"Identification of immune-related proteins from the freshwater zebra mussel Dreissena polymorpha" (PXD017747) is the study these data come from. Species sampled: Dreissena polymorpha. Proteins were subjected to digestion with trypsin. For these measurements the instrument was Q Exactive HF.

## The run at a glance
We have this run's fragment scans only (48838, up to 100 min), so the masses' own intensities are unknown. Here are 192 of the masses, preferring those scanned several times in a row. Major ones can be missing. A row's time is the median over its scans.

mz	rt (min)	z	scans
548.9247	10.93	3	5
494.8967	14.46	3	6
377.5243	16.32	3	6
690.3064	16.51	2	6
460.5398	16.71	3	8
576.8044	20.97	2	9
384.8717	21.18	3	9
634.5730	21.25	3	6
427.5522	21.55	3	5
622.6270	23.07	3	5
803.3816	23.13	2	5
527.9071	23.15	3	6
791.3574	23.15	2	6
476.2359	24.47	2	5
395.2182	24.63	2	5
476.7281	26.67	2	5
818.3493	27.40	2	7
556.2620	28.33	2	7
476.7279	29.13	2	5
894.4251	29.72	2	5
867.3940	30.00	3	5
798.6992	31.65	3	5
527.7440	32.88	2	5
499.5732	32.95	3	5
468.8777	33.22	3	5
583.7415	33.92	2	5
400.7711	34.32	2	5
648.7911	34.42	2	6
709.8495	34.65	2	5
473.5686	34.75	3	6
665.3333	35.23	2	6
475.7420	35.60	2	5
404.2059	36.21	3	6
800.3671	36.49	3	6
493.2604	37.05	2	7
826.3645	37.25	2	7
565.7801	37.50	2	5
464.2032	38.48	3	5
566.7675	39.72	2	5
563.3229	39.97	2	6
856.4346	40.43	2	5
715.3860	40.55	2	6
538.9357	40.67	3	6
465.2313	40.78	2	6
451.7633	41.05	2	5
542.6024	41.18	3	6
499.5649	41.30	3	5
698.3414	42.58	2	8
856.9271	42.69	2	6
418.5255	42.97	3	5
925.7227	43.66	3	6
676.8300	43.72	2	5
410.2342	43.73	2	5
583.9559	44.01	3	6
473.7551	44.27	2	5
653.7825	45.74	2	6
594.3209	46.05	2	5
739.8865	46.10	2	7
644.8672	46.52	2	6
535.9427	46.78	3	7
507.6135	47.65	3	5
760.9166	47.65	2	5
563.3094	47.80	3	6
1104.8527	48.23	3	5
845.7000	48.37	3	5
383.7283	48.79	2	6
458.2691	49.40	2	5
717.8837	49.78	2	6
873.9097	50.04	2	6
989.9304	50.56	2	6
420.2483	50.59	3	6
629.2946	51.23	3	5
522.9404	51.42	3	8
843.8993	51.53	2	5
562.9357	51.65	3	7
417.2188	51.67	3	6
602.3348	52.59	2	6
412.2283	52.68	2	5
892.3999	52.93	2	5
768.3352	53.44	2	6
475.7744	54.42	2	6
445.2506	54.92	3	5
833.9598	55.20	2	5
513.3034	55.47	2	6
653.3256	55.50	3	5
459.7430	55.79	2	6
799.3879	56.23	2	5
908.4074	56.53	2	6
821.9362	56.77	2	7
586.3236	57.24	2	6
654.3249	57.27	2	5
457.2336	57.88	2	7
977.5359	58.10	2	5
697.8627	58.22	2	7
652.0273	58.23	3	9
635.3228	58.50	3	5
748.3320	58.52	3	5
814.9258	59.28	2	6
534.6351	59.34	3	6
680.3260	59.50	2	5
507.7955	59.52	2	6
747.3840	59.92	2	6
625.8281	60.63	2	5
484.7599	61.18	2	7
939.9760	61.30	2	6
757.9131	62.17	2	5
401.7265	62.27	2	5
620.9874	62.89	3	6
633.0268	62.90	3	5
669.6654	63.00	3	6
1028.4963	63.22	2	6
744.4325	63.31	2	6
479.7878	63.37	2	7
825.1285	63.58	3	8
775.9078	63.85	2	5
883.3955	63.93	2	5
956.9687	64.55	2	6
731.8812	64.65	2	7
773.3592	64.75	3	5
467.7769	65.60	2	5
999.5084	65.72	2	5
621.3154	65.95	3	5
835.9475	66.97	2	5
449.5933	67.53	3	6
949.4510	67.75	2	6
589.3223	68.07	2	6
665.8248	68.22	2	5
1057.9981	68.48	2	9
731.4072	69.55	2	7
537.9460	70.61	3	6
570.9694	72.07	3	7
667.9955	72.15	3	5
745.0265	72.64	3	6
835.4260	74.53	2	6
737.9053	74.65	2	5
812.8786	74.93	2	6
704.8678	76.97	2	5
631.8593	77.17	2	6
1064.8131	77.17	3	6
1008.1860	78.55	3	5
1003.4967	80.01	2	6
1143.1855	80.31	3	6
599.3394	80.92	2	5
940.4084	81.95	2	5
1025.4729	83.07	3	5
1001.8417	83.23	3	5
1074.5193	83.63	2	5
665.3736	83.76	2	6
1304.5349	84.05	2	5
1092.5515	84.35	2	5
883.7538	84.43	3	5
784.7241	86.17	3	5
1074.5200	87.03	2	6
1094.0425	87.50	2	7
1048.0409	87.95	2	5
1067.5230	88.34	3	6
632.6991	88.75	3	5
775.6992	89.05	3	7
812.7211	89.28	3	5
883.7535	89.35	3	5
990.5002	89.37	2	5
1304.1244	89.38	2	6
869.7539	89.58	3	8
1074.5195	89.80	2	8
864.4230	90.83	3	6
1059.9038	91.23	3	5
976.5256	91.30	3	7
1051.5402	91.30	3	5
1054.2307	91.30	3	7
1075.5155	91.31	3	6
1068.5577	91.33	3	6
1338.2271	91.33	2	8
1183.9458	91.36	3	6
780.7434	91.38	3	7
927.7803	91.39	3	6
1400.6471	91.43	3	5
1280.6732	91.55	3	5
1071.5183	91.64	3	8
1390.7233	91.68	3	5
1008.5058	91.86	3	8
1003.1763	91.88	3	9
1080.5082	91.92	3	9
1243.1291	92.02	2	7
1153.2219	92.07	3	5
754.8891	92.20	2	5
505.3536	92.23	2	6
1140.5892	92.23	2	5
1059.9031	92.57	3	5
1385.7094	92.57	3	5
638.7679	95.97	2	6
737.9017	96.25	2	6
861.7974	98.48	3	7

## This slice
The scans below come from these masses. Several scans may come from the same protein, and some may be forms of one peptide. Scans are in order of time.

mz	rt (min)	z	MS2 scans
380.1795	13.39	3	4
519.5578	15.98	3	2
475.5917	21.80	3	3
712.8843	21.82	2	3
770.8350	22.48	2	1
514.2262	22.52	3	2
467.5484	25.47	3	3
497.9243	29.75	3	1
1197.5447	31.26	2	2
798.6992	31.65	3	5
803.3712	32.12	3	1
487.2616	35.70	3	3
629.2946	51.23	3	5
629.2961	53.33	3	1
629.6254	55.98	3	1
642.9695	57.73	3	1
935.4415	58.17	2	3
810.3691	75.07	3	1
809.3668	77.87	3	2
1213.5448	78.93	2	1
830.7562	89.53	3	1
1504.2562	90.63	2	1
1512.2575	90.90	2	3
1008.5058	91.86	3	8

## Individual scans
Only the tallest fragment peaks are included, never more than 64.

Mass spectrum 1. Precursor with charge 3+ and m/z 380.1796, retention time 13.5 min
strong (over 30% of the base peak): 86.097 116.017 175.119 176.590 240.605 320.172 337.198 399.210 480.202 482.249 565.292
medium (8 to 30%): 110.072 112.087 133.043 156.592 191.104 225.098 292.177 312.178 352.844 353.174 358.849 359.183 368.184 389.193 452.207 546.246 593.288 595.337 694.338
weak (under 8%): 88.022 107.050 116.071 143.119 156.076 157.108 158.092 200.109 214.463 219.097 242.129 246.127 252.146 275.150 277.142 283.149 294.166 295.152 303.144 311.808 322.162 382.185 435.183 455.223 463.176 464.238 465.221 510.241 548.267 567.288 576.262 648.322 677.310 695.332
ID: RYC(cam)LM(ox)SHR (99%)
Protein: Peptidoglycan-recognition protein (DPMN_056893, A0A9D4CSJ6)
Labelled peaks:
L/I immonium	86.097
H immonium	110.072
R-NH3 immonium	112.087
C(cam) immonium	133.043
y2++	156.592
y1-H2O	157.108
y1-NH3	158.092
y1	175.119
y3-H2O++	191.104
y3++	200.109
internal SH	225.098
b3++	240.605
a2	292.177
y2-H2O	294.166
y2-NH3	295.152
b2-NH3	303.144
y2	312.178
b2	320.172
prec-CH4SO+++	358.849
prec-CH4SO+++ iso1	359.183
y3-NH3	382.185
y3	399.210
a3	452.207
b3-NH3	463.176
b3	480.202
y4-CH4SO	482.249
y4	546.246
a4	565.292
b4-NH3	576.262
b4	593.288

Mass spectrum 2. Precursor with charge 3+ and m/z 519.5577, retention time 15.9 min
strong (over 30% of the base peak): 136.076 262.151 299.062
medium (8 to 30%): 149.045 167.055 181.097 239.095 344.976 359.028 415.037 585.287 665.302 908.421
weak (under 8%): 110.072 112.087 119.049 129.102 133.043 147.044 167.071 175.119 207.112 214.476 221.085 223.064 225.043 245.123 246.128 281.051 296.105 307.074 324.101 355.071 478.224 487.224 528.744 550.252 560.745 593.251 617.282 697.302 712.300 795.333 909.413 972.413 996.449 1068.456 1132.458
ID: YC(cam)LM(ox)SHRDTDSR (99%)
Protein: Peptidoglycan-recognition protein (DPMN_056893, A0A9D4CSJ6)
Labelled peaks:
H immonium	110.072
R-NH3 immonium	112.087
C(cam) immonium	133.043
Y immonium	136.076
y1	175.119
y2-NH3	245.123
y2	262.151
a2	296.105
b2	324.101
y4	478.224
y8++	487.224
y9-CH4SO++	528.744
y9++	560.745
y10-CH4SO++	585.287
y5	593.251
y10++	617.282
y11-CH4SO++	665.302
y11++	697.302

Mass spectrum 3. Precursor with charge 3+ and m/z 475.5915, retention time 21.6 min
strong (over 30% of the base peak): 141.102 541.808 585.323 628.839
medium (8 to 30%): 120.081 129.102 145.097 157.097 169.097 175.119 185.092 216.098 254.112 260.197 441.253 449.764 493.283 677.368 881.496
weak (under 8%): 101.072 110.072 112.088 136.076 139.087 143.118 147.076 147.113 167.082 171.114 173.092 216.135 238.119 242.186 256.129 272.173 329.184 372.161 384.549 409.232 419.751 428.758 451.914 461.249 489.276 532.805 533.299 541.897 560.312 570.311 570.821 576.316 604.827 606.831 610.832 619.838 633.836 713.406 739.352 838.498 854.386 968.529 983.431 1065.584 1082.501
ID: APSSPSPALRGQTR (99%)
Protein: Peptidoglycan-recognition protein (DPMN_056893, A0A9D4CSJ6)
Labelled peaks:
Q immonium	101.072
R-NH3 immonium	112.088
a2	141.102
internal PS-CO	157.097
internal PS-H2O	167.082
b2	169.097
y1	175.119
internal PS	185.092
b3-H2O	238.119
b3	256.129
y8-NH3++	441.253
y8++	449.764
y13+++	451.914
y4	461.249
y9++	493.283
y10-H2O++	532.805
y10-NH3++	533.299
y10++	541.808
y11-H2O++	576.316
y11++	585.323
y12-H2O++	619.838
y12++	628.839
y13++	677.368
y6-NH3	713.406
y8-NH3	881.496
y9-NH3	968.529
y10-NH3	1065.584

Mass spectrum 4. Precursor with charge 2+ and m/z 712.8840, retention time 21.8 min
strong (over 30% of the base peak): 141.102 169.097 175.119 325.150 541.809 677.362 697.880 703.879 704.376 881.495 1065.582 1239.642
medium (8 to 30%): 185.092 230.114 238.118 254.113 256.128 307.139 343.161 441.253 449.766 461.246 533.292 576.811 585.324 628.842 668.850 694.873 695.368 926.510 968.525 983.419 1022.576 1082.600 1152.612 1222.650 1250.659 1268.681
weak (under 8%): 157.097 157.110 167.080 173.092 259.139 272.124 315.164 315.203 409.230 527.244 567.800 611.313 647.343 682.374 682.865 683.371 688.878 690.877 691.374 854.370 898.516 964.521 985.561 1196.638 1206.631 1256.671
Same neutral mass as scan 3, in a different charge state and at about the same time. Shared peaks include scan 3's b3, y1, y4, y8++, y10++, y11++, y12++ and y13++.
ID: APSSPSPALRGQTR (99%)
Protein: Peptidoglycan-recognition protein (DPMN_056893, A0A9D4CSJ6)
Labelled peaks:
a2	141.102
internal PS-CO	157.097
y1-H2O	157.110
internal PS-H2O	167.080
b2	169.097
y1	175.119
internal PS	185.092
internal QT	230.114
b3-H2O	238.118
internal PSS-H2O	254.113
b3	256.128
y2-NH3	259.139
internal PSS	272.124
a4	315.164
b4-H2O	325.150
b4	343.161
y8-NH3++	441.253
y8++	449.766
y4	461.246
b6	527.244
y10-NH3++	533.292
y10++	541.809
y11-NH3++	576.811
y11++	585.324
y12++	628.842
y13-NH3++	668.850
y13++	677.362
prec-H2O++	703.879
prec-NH3++	704.376
y8-NH3	881.495
y8	898.516
b10	964.521
y9-NH3	968.525
y9	985.561
y10-NH3	1065.582
y10	1082.600
y11-NH3	1152.612
a13	1222.650
y12-NH3	1239.642
b13	1250.659
y12	1256.671

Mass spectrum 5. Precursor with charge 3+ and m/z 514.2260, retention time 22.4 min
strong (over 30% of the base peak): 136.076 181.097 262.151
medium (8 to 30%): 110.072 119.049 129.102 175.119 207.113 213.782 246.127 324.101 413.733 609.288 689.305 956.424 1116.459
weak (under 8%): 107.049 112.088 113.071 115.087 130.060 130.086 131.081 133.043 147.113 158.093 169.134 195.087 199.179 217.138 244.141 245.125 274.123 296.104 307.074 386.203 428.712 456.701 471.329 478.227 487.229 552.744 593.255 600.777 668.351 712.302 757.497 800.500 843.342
Relative to scan 2, the neutral mass is about 16.00 Da lighter. The peaks in common include scan 2's b2, y1, y2, y4, y5 and y8++. Moved by the same mass, divided by the ion's charge: scan 2's y9++ to 552.744, y10++ to 609.288, y11++ to 689.305.
ID: YC(cam)LMSHRDTDSR (99%)
Protein: Peptidoglycan-recognition protein (DPMN_056893, A0A9D4CSJ6)
Labelled peaks:
H immonium	110.072
R-NH3 immonium	112.088
C(cam) immonium	133.043
Y immonium	136.076
y1-NH3	158.093
y1	175.119
y2-H2O	244.141
y2-NH3	245.125
internal C(cam)L-CO	246.127
y2	262.151
internal C(cam)L	274.123
a2	296.104
b2	324.101
y4	478.227
y8++	487.229
y9++	552.744
y5	593.255
y10-NH3++	600.777
y10++	609.288
y11++	689.305
y8-NH3	956.424

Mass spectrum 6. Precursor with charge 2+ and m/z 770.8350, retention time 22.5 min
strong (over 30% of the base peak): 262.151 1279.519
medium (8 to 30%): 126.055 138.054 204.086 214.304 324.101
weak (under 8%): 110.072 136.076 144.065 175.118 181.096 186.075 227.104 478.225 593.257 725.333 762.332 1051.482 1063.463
Same neutral mass as scan 5, at another charge and at about the same time. The peaks in common include scan 5's b2, y1, y2, y4 and y5.
ID: YC(cam)LMSHRDTDSR (90%)
Protein: Peptidoglycan-recognition protein (DPMN_056893, A0A9D4CSJ6)
Labelled peaks:
H immonium	110.072
Y immonium	136.076
y1	175.118
y2	262.151
b2	324.101
y4	478.225
y5	593.257
b10	1279.519

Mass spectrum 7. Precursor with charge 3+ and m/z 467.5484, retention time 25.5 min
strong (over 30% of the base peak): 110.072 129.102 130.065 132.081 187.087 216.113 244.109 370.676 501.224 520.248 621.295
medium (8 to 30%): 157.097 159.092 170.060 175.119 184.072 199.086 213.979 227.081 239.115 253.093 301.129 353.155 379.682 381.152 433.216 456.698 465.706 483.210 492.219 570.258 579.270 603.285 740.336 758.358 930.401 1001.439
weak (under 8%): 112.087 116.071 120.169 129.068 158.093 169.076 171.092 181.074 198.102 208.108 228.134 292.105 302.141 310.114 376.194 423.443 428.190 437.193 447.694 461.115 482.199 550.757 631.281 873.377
ID: GWGVAGDHTSGGGSR (99%)
Protein: Peptidoglycan-recognition protein (DPMN_056893, A0A9D4CSJ6)
Labelled peaks:
H immonium	110.072
R-NH3 immonium	112.087
internal AG	129.068
internal GV-CO	129.102
internal GV	157.097
y1-NH3	158.093
W immonium	159.092
y1	175.119
y5-H2O++	208.108
a2	216.113
internal GVA	228.134
internal HT	239.115
b2	244.109
internal DH	253.093
b3	301.129
internal GDH	310.114
y8-H2O++	370.676
y4	376.194
y8++	379.682
internal AGDH	381.152
y9-H2O++	428.190
y5	433.216
y9++	437.193
y10-H2O++	456.698
y10++	465.706
y11-H2O++	492.219
y11++	501.224
y6	520.248
y12++	550.757
y13++	579.270
y7-H2O	603.285
y7	621.295
y8-H2O	740.336
y8	758.358
y9	873.377
y10	930.401
y11	1001.439

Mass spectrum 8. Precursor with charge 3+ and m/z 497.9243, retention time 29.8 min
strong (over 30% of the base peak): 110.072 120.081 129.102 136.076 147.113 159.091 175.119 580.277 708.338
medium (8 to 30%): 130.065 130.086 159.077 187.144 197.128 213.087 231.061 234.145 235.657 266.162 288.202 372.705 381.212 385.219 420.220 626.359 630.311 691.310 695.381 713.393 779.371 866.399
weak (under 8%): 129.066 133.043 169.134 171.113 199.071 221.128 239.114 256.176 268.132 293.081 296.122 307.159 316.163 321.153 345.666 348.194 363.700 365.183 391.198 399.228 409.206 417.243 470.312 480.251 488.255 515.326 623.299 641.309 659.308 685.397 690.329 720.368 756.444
ID: VREIQSAQM(diox)EIR (90%)
Protein: Peptidoglycan-recognition protein (DPMN_056893, A0A9D4CSJ6)
Labelled peaks:
b2-NH3++	120.081
y1	175.119
b2	256.176
y2	288.202
y5-H2O++	345.666
b6-H2O++	348.194
b3	385.219
y3-H2O	399.228
y3	417.243
y4	580.277
b5	626.359
a6	685.397
y5-H2O	690.329
y5-NH3	691.310
b6-H2O	695.381
y5	708.338
b6	713.393
y6	779.371
y7	866.399

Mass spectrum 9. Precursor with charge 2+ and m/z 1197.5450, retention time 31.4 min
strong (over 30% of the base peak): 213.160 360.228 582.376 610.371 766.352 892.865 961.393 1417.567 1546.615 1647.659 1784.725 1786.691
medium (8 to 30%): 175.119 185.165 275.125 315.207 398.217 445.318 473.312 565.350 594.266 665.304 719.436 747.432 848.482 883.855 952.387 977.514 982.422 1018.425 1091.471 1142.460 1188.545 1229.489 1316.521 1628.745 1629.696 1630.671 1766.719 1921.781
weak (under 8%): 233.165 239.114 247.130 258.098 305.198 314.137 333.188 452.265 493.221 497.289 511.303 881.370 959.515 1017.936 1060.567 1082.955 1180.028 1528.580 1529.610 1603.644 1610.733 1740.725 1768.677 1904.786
ID: VIFIHHTETSSC(cam)TDTATC(cam)SAR (99%)
Protein: Peptidoglycan-recognition protein (DPMN_056893, A0A9D4CSJ6)
Labelled peaks:
y1	175.119
a2	185.165
b2	213.160
internal HT	239.114
internal HH-CO	247.130
internal HH	275.125
y3	333.188
b3	360.228
internal FIH	398.217
a4	445.318
b4	473.312
y4	493.221
internal IFIH	511.303
a5	582.376
y5	594.266
b5	610.371
y6	665.304
a6	719.436
b6	747.432
y7	766.352
b7	848.482
y8	881.370
y16-H2O++	883.855
y16++	892.865
y17-H2O++	952.387
b8-H2O	959.515
y17++	961.393
b8	977.514
y9	982.422
y18++	1017.936
b9-H2O	1060.567
y19-NH3++	1082.955
y19++	1091.471
y10	1142.460
prec-H2O++	1188.545
y11	1229.489
y12	1316.521
y13	1417.567
y14	1546.615
b14-H2O	1610.733
b14	1628.745
y15	1647.659
y16-H2O	1766.719
y16	1784.725
y17	1921.781

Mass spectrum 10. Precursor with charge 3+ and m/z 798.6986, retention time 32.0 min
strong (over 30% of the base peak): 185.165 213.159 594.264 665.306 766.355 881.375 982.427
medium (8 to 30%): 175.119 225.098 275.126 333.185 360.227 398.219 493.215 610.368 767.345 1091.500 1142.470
The same neutral mass as scan 9, in a different charge state. Shared peaks include that scan's y3, y4, y5, y6, y7, y8, y9 and y10.
ID: VIFIHHTETSSC(cam)TDTATC(cam)SAR (99%)
Protein: Peptidoglycan-recognition protein (DPMN_056893, A0A9D4CSJ6)
Labelled peaks:
y1	175.119
a2	185.165
b2	213.159
internal HH	275.126
y3	333.185
b3	360.227
internal FIH	398.219
y4	493.215
y5	594.264
b5	610.368
y6	665.306
y7	766.355
y8	881.375
y9	982.427
y10	1142.470

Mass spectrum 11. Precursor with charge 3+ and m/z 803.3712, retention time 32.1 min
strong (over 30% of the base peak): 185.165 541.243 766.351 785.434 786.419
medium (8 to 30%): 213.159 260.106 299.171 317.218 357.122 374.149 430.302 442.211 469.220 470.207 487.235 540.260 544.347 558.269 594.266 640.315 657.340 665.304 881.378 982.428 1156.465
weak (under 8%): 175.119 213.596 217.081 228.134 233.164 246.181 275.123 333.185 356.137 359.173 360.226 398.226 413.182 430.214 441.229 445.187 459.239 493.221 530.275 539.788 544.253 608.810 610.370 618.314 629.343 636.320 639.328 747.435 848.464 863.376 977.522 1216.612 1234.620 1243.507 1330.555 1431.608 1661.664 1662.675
Relative to scan 9, this peptide measures about 14.02 Da heavier. Shared peaks include that scan's y1, y3, y4, y5, y6, y7, y8 and y9. Shifted by that mass: scan 9's y10 to 1156.465, y11 to 1243.507, y12 to 1330.555, y15 to 1661.664.
ID: VIFIHHTETSSC(pam)TDTATC(cam)SAR (90%)
Protein: Peptidoglycan-recognition protein (DPMN_056893, A0A9D4CSJ6)
Labelled peaks:
y1	175.119
a2	185.165
b2	213.159
y3	333.185
b3	360.226
y4	493.221
b9++	539.788
y5	594.266
b5	610.370
y6	665.304
b6	747.435
y7	766.351
y8-H2O	863.376
y8	881.378
b8	977.522
y9	982.428
y10	1156.465
b11-H2O	1234.620
y11	1243.507
y12	1330.555
y15	1661.664
y15 iso1	1662.675

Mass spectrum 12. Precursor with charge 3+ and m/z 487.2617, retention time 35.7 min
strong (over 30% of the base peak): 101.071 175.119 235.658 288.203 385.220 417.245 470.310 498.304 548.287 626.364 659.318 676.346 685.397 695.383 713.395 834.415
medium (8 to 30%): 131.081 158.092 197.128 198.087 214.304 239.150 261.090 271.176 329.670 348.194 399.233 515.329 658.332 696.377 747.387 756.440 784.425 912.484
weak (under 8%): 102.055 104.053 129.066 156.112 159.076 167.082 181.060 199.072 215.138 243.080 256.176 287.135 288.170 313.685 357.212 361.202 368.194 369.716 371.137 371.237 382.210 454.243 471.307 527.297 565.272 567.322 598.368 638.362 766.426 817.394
Relative to scan 8, this peptide measures about 31.99 Da lighter. Shared peaks include scan 8's b2, b3, b5, b6, y1, y2 and y3. Moved by the same mass: scan 8's y4 to 548.287, y5 to 676.346, y6 to 747.387, y7 to 834.415.
ID: VREIQSAQMEIR (99%)
Protein: Peptidoglycan-recognition protein (DPMN_056893, A0A9D4CSJ6)
Labelled peaks:
Q immonium	101.071
E immonium	102.055
M immonium	104.053
internal SA-CO	131.081
y1-NH3	158.092
internal SA	159.076
y1	175.119
b2-NH3	239.150
internal ME-H2O	243.080
b2	256.176
internal ME	261.090
y2-NH3	271.176
internal QSA	287.135
y2	288.203
b5++	313.685
y5-H2O++	329.670
b6-H2O++	348.194
b3-NH3	368.194
b3	385.220
y3-H2O	399.233
y3	417.245
a4	470.310
b4	498.304
internal REIQ	527.297
y4	548.287
a5	598.368
b5	626.364
y5-H2O	658.332
y5-NH3	659.318
y5	676.346
a6	685.397
b6-H2O	695.383
b6	713.395
y6	747.387
a7	756.440
b7-H2O	766.426
b7	784.425
y7-NH3	817.394
y7	834.415
b8	912.484

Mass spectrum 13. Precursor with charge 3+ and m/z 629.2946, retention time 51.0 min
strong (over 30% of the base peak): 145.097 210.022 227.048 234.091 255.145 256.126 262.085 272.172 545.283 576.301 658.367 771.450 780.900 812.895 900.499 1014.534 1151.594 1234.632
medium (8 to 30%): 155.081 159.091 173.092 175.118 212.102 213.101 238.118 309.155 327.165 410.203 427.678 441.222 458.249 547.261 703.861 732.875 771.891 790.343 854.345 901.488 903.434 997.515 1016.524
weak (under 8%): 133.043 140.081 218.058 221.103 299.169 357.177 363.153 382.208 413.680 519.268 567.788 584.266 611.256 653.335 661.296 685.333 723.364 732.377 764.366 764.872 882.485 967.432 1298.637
ID: TC(cam)PGTAM(ox)HNEIISWPR (99%)
Protein: Peptidoglycan-recognition protein (DPMN_056893, A0A9D4CSJ6)
Labelled peaks:
C(cam) immonium	133.043
internal TA-CO	145.097
internal PG	155.081
W immonium	159.091
internal TA	173.092
y1	175.118
a2	234.091
internal PGT-H2O	238.118
y2-NH3	255.145
internal PGT	256.126
b2	262.085
y2	272.172
internal PGTA	327.165
internal NEI	357.177
y3-NH3	441.222
y3	458.249
y4	545.283
y9-NH3++	567.788
y9++	576.301
internal PGTAM(ox)H	611.256
y11-CH4SO++	653.335
y5	658.367
y11++	685.333
y13-CH4SO++	732.377
y13++	764.366
y13++ iso1	764.872
y6	771.450
y14-CH4SO++	780.900
y14++	812.895
y7-H2O	882.485
y7	900.499
y8-NH3	997.515
y8	1014.534
y9	1151.594
y10-CH4SO	1234.632
y10	1298.637

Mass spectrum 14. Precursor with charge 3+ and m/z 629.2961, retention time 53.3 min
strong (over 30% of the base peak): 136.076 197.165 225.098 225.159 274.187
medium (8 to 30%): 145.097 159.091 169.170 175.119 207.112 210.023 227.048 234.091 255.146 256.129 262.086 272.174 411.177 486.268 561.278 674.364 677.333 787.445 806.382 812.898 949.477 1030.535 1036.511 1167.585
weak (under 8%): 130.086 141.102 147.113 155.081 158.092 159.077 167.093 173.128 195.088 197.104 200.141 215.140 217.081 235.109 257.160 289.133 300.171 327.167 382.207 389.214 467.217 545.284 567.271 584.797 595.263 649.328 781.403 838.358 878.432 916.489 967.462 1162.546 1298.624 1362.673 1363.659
Same precursor as scan 13, but 2 min later. A modification may sit on another residue here, which would move the fragments between the two sites. Shared peaks include that scan's b2, y1, y2, y10 and y14++.
ID: TC(cam)PGTAMHNEIISW(ox)PR (70%); alternatively anything else (30%)
Protein: Peptidoglycan-recognition protein (DPMN_056893, A0A9D4CSJ6), if the peptide is right
Labelled peaks:
y1-NH3	158.092
W immonium	159.091
y1	175.119
a2	234.091
y2-NH3	255.146
internal PGT	256.129
b2	262.086
y2	272.174
internal PGTA	327.167
y4	561.278
internal PGTAMH	595.263
y5	674.364
y6	787.445
y14++	812.898
y7	916.489
y8	1030.535
y9	1167.585
y10	1298.624

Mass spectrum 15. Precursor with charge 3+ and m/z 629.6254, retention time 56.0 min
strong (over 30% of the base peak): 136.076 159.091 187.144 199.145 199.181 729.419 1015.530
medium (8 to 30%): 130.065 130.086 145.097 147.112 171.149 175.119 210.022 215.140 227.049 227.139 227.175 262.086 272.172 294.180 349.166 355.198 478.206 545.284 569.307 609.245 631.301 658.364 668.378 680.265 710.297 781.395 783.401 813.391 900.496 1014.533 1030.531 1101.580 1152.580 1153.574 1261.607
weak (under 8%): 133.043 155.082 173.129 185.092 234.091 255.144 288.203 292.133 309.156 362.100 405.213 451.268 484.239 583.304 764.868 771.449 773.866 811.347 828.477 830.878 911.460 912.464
Against scan 13, this peptide measures about 0.99 Da heavier. Shared peaks include scan 13's b2, y1, y2, y4, y5, y6 and y7. Moved by the same mass, divided by the ion's charge: that scan's y8 to 1015.530, y9 to 1152.580, y13++ to 764.868, y14++ to 813.391.
ID: TC(cam)PGTAM(ox)HN(deam)EIISWPR (95%)
Protein: Peptidoglycan-recognition protein (DPMN_056893, A0A9D4CSJ6)
Labelled peaks:
C(cam) immonium	133.043
W immonium	159.091
y1	175.119
a2	234.091
y2-NH3	255.144
b2	262.086
y2	272.172
y4	545.284
y5	658.364
y13++	764.868
y6	771.449
y14-CH4SO++	781.395
y14++	813.391
y7	900.496
y8	1015.530
y9	1152.580

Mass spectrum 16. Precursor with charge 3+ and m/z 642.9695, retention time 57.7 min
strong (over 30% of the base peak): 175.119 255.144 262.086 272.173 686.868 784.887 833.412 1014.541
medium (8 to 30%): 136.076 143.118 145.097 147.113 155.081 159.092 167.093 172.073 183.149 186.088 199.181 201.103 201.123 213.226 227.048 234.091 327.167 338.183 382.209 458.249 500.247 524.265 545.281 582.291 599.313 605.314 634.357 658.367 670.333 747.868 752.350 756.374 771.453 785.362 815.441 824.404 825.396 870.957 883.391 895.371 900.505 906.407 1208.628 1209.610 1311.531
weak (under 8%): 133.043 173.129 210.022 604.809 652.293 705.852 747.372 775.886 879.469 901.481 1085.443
Against scan 13, this peptide measures about 41.02 Da heavier. Shared peaks include that scan's y1, y2, y3, y4, y5, y6, y7 and y8. Moved by the same mass, divided by the ion's charge: that scan's y11++ to 705.852, y13++ to 784.887, y14++ to 833.412.
ID: TC(cam)PGTAMH(cam)NEIISWPR (90%)
Protein: Peptidoglycan-recognition protein (DPMN_056893, A0A9D4CSJ6)
Labelled peaks:
C(cam) immonium	133.043
internal PG	155.081
W immonium	159.092
internal IS-CO	173.129
y1	175.119
internal IS	201.123
a2	234.091
y2-NH3	255.144
b2	262.086
y2	272.173
internal PGTA	327.167
y3	458.249
y4	545.281
y9++	604.809
y5	658.367
y10++	670.333
y11++	705.852
y12-H2O++	747.372
y12-NH3++	747.868
y12++	756.374
y6	771.453
y13-H2O++	775.886
y13++	784.887
y14-H2O++	824.404
y14++	833.412
y7	900.505
y8	1014.541
y9	1208.628

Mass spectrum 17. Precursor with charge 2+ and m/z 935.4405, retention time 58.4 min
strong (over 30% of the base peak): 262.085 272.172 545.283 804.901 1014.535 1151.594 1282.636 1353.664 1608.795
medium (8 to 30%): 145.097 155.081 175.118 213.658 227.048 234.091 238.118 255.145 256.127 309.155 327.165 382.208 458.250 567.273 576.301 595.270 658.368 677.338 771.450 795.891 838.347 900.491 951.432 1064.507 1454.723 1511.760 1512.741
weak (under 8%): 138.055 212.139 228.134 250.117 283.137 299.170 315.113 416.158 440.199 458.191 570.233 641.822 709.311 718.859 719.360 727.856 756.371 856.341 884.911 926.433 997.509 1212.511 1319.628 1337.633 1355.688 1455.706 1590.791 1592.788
Relative to scan 16, this peptide measures about 57.02 Da lighter. Recurring here: scan 16's y1, y2, y3, y4, y5, y6, y7 and y8. Moved by the same mass, divided by the ion's charge: scan 16's y9 to 1151.594, y9++ to 576.301, y10++ to 641.822, y11++ to 677.338, y12++ to 727.856.
ID: TC(cam)PGTAMHNEIISWPR (99%)
Protein: Peptidoglycan-recognition protein (DPMN_056893, A0A9D4CSJ6)
Labelled peaks:
internal PG	155.081
y1	175.118
a2	234.091
internal PGT-H2O	238.118
y2-NH3	255.145
internal PGT	256.127
b2	262.085
y2	272.172
internal C(cam)PG	315.113
internal PGTA	327.165
b4	416.158
y3	458.250
y4	545.283
b6-H2O	570.233
y9++	576.301
y10++	641.822
y5	658.368
y11++	677.338
y12-H2O++	718.859
y12-H2O++ iso1	719.360
y12++	727.856
y13++	756.371
y6	771.450
y14-H2O++	795.891
y14++	804.901
b8	856.341
y15++	884.911
y7	900.491
prec-H2O++	926.433
y8-NH3	997.509
y8	1014.535
y9	1151.594
b11	1212.511
y10	1282.636
y11	1353.664
y12	1454.723
y14-H2O	1590.791
y14	1608.795

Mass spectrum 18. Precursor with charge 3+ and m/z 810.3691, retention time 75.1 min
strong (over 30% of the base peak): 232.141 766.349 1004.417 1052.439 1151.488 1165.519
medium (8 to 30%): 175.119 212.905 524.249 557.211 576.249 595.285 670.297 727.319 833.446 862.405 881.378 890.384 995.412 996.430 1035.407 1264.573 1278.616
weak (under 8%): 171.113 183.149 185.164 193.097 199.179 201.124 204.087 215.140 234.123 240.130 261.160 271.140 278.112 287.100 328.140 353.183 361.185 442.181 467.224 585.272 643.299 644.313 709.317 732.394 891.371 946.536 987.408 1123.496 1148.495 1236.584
ID: HW(kyn)NDIGYNFLIGNDGNAYEGR (90%)
Protein: Peptidoglycan-recognition protein (DPMN_056893, A0A9D4CSJ6)
Labelled peaks:
internal IG	171.113
y1	175.119
y2	232.141
internal FL	261.160
internal YN	278.112
internal GND	287.100
b2	328.140
y3	361.185
b3	442.181
y4	524.249
b4	557.211
b9++	576.249
y5	595.285
b5	670.297
y6	709.317
b6	727.319
y7	766.349
y8	881.378
b7	890.384
b8-NH3	987.408
y9	995.412
b8	1004.417
y10-NH3	1035.407
y10	1052.439
a9	1123.496
y11-NH3	1148.495
b9	1151.488
y11	1165.519
a10	1236.584
b10	1264.573
y12	1278.616

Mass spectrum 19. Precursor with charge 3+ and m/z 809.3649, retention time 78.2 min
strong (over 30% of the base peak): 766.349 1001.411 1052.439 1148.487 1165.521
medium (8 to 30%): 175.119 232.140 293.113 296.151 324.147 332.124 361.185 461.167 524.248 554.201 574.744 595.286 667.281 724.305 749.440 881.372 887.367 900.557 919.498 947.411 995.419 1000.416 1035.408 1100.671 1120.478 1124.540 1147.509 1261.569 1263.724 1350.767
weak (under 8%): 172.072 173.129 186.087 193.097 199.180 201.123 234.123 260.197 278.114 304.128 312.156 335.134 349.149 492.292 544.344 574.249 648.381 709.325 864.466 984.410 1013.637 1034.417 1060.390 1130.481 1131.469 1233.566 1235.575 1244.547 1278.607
Against scan 18, this peptide measures about 3.01 Da lighter. Recurring here: that scan's y5, y6, y7, y8, y9, y10, y11 and y12. Shifted by that mass: that scan's b4 to 554.201, b5 to 667.281, b6 to 724.305, b7 to 887.367, b8 to 1001.411.
ID: HWN(deam)DIGYNFLIGNDGNAYEGR (95%)
Protein: Peptidoglycan-recognition protein (DPMN_056893, A0A9D4CSJ6)
Labelled peaks:
internal GN	172.072
y1	175.119
internal NA	186.087
y2	232.140
internal YN	278.114
internal YE	293.113
a2	296.151
b2	324.147
internal GYN	335.134
internal NAY	349.149
y3	361.185
y4	524.248
b4	554.201
b9++	574.744
y5	595.286
b5	667.281
y6	709.325
b6	724.305
y7	766.349
y8	881.372
b7	887.367
y9	995.419
b8	1001.411
y10-H2O	1034.417
y10-NH3	1035.408
y10	1052.439
a9	1120.478
b9-H2O	1130.481
b9-NH3	1131.469
y11-H2O	1147.509
b9	1148.487
y11	1165.521
a10	1233.566
b10-NH3	1244.547
b10	1261.569
y12	1278.607

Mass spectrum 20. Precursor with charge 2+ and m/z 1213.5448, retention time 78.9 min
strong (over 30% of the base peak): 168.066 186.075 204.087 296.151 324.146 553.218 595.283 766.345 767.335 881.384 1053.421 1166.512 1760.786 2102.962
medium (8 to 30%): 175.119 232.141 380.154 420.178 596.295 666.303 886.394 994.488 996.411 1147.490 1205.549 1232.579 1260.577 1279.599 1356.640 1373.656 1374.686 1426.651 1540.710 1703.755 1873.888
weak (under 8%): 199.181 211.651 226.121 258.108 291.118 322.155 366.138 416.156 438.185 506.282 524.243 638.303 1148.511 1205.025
Same neutral mass as scan 19, in a different charge state. A modification may sit on another residue here, which would move the fragments between the two sites. Shared peaks include that scan's b2, y1, y2, y4, y5, y7 and y8.
ID: HWNDIGYNFLIGN(deam)DGNAYEGR (60%); alternatively HWNDIGYNFLIGNDGN(deam)AYEGR (35%)
The site of the modification is ambiguous.
Protein: Peptidoglycan-recognition protein (DPMN_056893, A0A9D4CSJ6)
Labelled peaks (top candidate):
y1	175.119
y2	232.141
a2	296.151
b2	324.146
internal WND	416.156
b3-H2O	420.178
b3	438.185
y4	524.243
b4	553.218
y5	595.283
a5	638.303
b5	666.303
y7	766.345
y8	881.384
b7	886.394
y9	996.411
y10	1053.421
b9	1147.490
y11-H2O	1148.511
y11	1166.512
prec-NH3++	1205.025
a10	1232.579
b10	1260.577
y12	1279.599
b11-NH3	1356.640
b11	1373.656
y13	1426.651
y14	1540.710
y15	1703.755
y16	1760.786
y17	1873.888
y19	2102.962

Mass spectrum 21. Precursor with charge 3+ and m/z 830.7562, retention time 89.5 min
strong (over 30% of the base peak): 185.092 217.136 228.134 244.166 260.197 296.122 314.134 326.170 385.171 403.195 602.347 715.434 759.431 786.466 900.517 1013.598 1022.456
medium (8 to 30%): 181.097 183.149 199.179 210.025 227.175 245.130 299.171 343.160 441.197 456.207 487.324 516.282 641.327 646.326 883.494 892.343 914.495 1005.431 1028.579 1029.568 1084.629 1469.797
ID: MIGNYESNLPSEAALNALDNILK (90%)
Protein: Peptidoglycan-recognition protein (DPMN_056893, A0A9D4CSJ6)
Labelled peaks:
internal PS	185.092
internal IL-CO	199.179
a2	217.136
internal IL	227.175
internal NL	228.134
y4++	244.166
b2	245.130
y2	260.197
internal PSE-H2O	296.122
internal ALN	299.171
internal PSE	314.134
internal LDN	343.160
internal PSEA	385.171
internal PSEAA	456.207
y4	487.324
y5	602.347
y6	715.434
y7	786.466
y8-NH3	883.494
b8-NH3	892.343
y8	900.517
b9-NH3	1005.431
y9	1013.598
b9	1022.456
y10	1084.629

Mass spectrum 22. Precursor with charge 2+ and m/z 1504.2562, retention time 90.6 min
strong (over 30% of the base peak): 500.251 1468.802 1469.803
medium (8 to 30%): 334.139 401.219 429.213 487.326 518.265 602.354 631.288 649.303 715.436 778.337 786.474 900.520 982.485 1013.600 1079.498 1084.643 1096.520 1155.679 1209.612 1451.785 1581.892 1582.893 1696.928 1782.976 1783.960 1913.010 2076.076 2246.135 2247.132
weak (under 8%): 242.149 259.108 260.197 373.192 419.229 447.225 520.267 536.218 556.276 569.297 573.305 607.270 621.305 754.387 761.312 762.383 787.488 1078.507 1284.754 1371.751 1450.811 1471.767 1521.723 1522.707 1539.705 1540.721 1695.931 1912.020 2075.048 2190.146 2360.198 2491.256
Compared with scan 21, the neutral mass is about 517.25 Da heavier. Recurring here: scan 21's y2, y4, y5, y6, y7, y8, y9 and y10. Shifted by that mass: that scan's b2 to 762.383 (b7 here), b9 to 1539.705 (b14 here).
ID: EFGIAMIGNYESNLPSEAALNALDNILK (99%)
Protein: Peptidoglycan-recognition protein (DPMN_056893, A0A9D4CSJ6)
Labelled peaks:
internal GIA	242.149
b2-H2O	259.108
y2	260.197
b3	334.139
internal GIAM	373.192
a4	419.229
b4-H2O	429.213
b4	447.225
y4	487.326
b5-H2O	500.251
b5	518.265
internal PSEAAL	569.297
y5	602.354
a6	621.305
b6-H2O	631.288
b6	649.303
y6	715.436
b7	762.383
y7	786.474
y8	900.520
y9	1013.600
b10-H2O	1078.507
b10-NH3	1079.498
y10	1084.643
b10	1096.520
y11	1155.679
y13	1371.751
y14-H2O	1450.811
y14-NH3	1451.785
y14	1468.802
y14 iso1	1469.803
b14-H2O	1521.723
b14-NH3	1522.707
b14	1539.705
b14 iso1	1540.721
y15	1581.892
y15 iso1	1582.893
y16	1695.931
y16 iso1	1696.928
y17	1782.976
y18	1912.020
y18 iso1	1913.010
y19	2075.048
y21	2246.135
y21 iso1	2247.132

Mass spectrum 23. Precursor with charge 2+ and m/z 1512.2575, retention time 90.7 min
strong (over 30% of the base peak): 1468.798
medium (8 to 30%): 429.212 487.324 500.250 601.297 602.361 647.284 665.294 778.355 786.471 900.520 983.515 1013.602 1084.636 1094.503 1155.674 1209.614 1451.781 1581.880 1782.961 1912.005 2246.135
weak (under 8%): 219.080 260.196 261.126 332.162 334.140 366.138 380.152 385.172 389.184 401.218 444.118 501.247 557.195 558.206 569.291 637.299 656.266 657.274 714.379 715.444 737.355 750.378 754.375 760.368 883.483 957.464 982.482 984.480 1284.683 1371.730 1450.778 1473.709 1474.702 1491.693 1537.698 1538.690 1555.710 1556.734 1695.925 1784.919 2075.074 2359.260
Against scan 22, this peptide measures about 16.00 Da heavier. Recurring here: scan 22's y11, y14, y15, y16, y17, y18, y19 and y21. Moved by the same mass: scan 22's b6 to 665.294, b14 to 1555.710.
ID: EFGIAM(ox)IGNYESNLPSEAALNALDNILK (99%)
Protein: Peptidoglycan-recognition protein (DPMN_056893, A0A9D4CSJ6)
Labelled peaks:
internal AM(ox)	219.080
y2	260.196
internal M(ox)I	261.126
internal IAM(ox)	332.162
b3	334.140
internal PSEA	385.172
internal GIAM(ox)	389.184
b4-H2O	429.212
y4	487.324
b5-H2O	500.250
internal PSEAAL	569.291
b6-CH4SO	601.297
a6	637.299
b6-H2O	647.284
b6	665.294
b7-CH4SO	714.379
y6	715.444
b7-H2O	760.368
y7	786.471
y8-NH3	883.483
y8	900.520
y9	1013.602
y10	1084.636
b10-H2O	1094.503
y11	1155.674
y14-H2O	1450.778
y14-NH3	1451.781
y14	1468.798
b14-H2O	1537.698
b14-NH3	1538.690
b14	1555.710
y15	1581.880
y16	1695.925
y17	1782.961
y18	1912.005
y19	2075.074
y21	2246.135

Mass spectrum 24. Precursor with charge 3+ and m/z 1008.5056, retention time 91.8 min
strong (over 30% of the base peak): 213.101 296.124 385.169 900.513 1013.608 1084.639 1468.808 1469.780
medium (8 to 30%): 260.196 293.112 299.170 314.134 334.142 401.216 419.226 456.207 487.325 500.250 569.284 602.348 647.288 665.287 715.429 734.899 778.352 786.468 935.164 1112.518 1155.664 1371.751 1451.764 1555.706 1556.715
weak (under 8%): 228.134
Same neutral mass as scan 23, in a different charge state. The peaks in common include that scan's y4, y6, y7, y8, y9, y10, y11 and y14.
ID: EFGIAM(ox)IGNYESNLPSEAALNALDNILK (99%)
Protein: Peptidoglycan-recognition protein (DPMN_056893, A0A9D4CSJ6)
Labelled peaks:
internal NL	228.134
y2	260.196
internal YE	293.112
internal PSE-H2O	296.124
internal ALN	299.170
internal PSE	314.134
b3	334.142
internal PSEA	385.169
internal PSEAA	456.207
y4	487.325
b5-H2O	500.250
y5	602.348
b6-H2O	647.288
b6	665.287
y6	715.429
y14++	734.899
y7	786.468
y8	900.513
y9	1013.608
y10	1084.639
b10	1112.518
y11	1155.664
y13	1371.751
y14-NH3	1451.764
y14	1468.808
b14	1555.706
b14 iso1	1556.715

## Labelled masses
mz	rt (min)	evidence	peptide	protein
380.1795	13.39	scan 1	RYC(cam)LM(ox)SHR	Peptidoglycan-recognition protein (A0A9D4CSJ6)
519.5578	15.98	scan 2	YC(cam)LM(ox)SHRDTDSR	Peptidoglycan-recognition protein (A0A9D4CSJ6)
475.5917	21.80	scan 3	APSSPSPALRGQTR	Peptidoglycan-recognition protein (A0A9D4CSJ6)
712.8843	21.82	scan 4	APSSPSPALRGQTR	Peptidoglycan-recognition protein (A0A9D4CSJ6)
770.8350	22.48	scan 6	YC(cam)LMSHRDTDSR	Peptidoglycan-recognition protein (A0A9D4CSJ6)
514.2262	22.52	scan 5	YC(cam)LMSHRDTDSR	Peptidoglycan-recognition protein (A0A9D4CSJ6)
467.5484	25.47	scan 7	GWGVAGDHTSGGGSR	Peptidoglycan-recognition protein (A0A9D4CSJ6)
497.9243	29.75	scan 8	VREIQSAQM(diox)EIR	Peptidoglycan-recognition protein (A0A9D4CSJ6)
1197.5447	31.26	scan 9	VIFIHHTETSSC(cam)TDTATC(cam)SAR	Peptidoglycan-recognition protein (A0A9D4CSJ6)
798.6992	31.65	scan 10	VIFIHHTETSSC(cam)TDTATC(cam)SAR	Peptidoglycan-recognition protein (A0A9D4CSJ6)
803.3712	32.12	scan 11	VIFIHHTETSSC(pam)TDTATC(cam)SAR	Peptidoglycan-recognition protein (A0A9D4CSJ6)
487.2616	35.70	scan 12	VREIQSAQMEIR	Peptidoglycan-recognition protein (A0A9D4CSJ6)
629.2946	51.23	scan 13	TC(cam)PGTAM(ox)HNEIISWPR	Peptidoglycan-recognition protein (A0A9D4CSJ6)
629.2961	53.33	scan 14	TC(cam)PGTAMHNEIISW(ox)PR (uncertain)	Peptidoglycan-recognition protein (A0A9D4CSJ6), if the peptide is right
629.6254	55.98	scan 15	TC(cam)PGTAM(ox)HN(deam)EIISWPR	Peptidoglycan-recognition protein (A0A9D4CSJ6)
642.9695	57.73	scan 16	TC(cam)PGTAMH(cam)NEIISWPR	Peptidoglycan-recognition protein (A0A9D4CSJ6)
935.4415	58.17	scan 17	TC(cam)PGTAMHNEIISWPR	Peptidoglycan-recognition protein (A0A9D4CSJ6)
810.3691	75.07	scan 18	HW(kyn)NDIGYNFLIGNDGNAYEGR	Peptidoglycan-recognition protein (A0A9D4CSJ6)
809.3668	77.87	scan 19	HWN(deam)DIGYNFLIGNDGNAYEGR	Peptidoglycan-recognition protein (A0A9D4CSJ6)
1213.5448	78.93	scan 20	HWNDIGYNFLIGN(deam)DGNAYEGR (site uncertain)	Peptidoglycan-recognition protein (A0A9D4CSJ6)
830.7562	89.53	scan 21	MIGNYESNLPSEAALNALDNILK	Peptidoglycan-recognition protein (A0A9D4CSJ6)
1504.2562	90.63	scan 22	EFGIAMIGNYESNLPSEAALNALDNILK	Peptidoglycan-recognition protein (A0A9D4CSJ6)
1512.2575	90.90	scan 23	EFGIAM(ox)IGNYESNLPSEAALNALDNILK	Peptidoglycan-recognition protein (A0A9D4CSJ6)
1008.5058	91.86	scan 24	EFGIAM(ox)IGNYESNLPSEAALNALDNILK	Peptidoglycan-recognition protein (A0A9D4CSJ6)

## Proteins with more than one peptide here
- Scans 1, 2, 3, 4, 5, 6, 7, 8, 9, 10, 11, 12, 13, 15, 16, 17, 18, 19, 20, 21, 22, 23 and 24: 10 peptides of Peptidoglycan-recognition protein (DPMN_056893, A0A9D4CSJ6). These scans cover residues 36-146 and 157-185 of its 190 residues. Scan 14 may belong here too.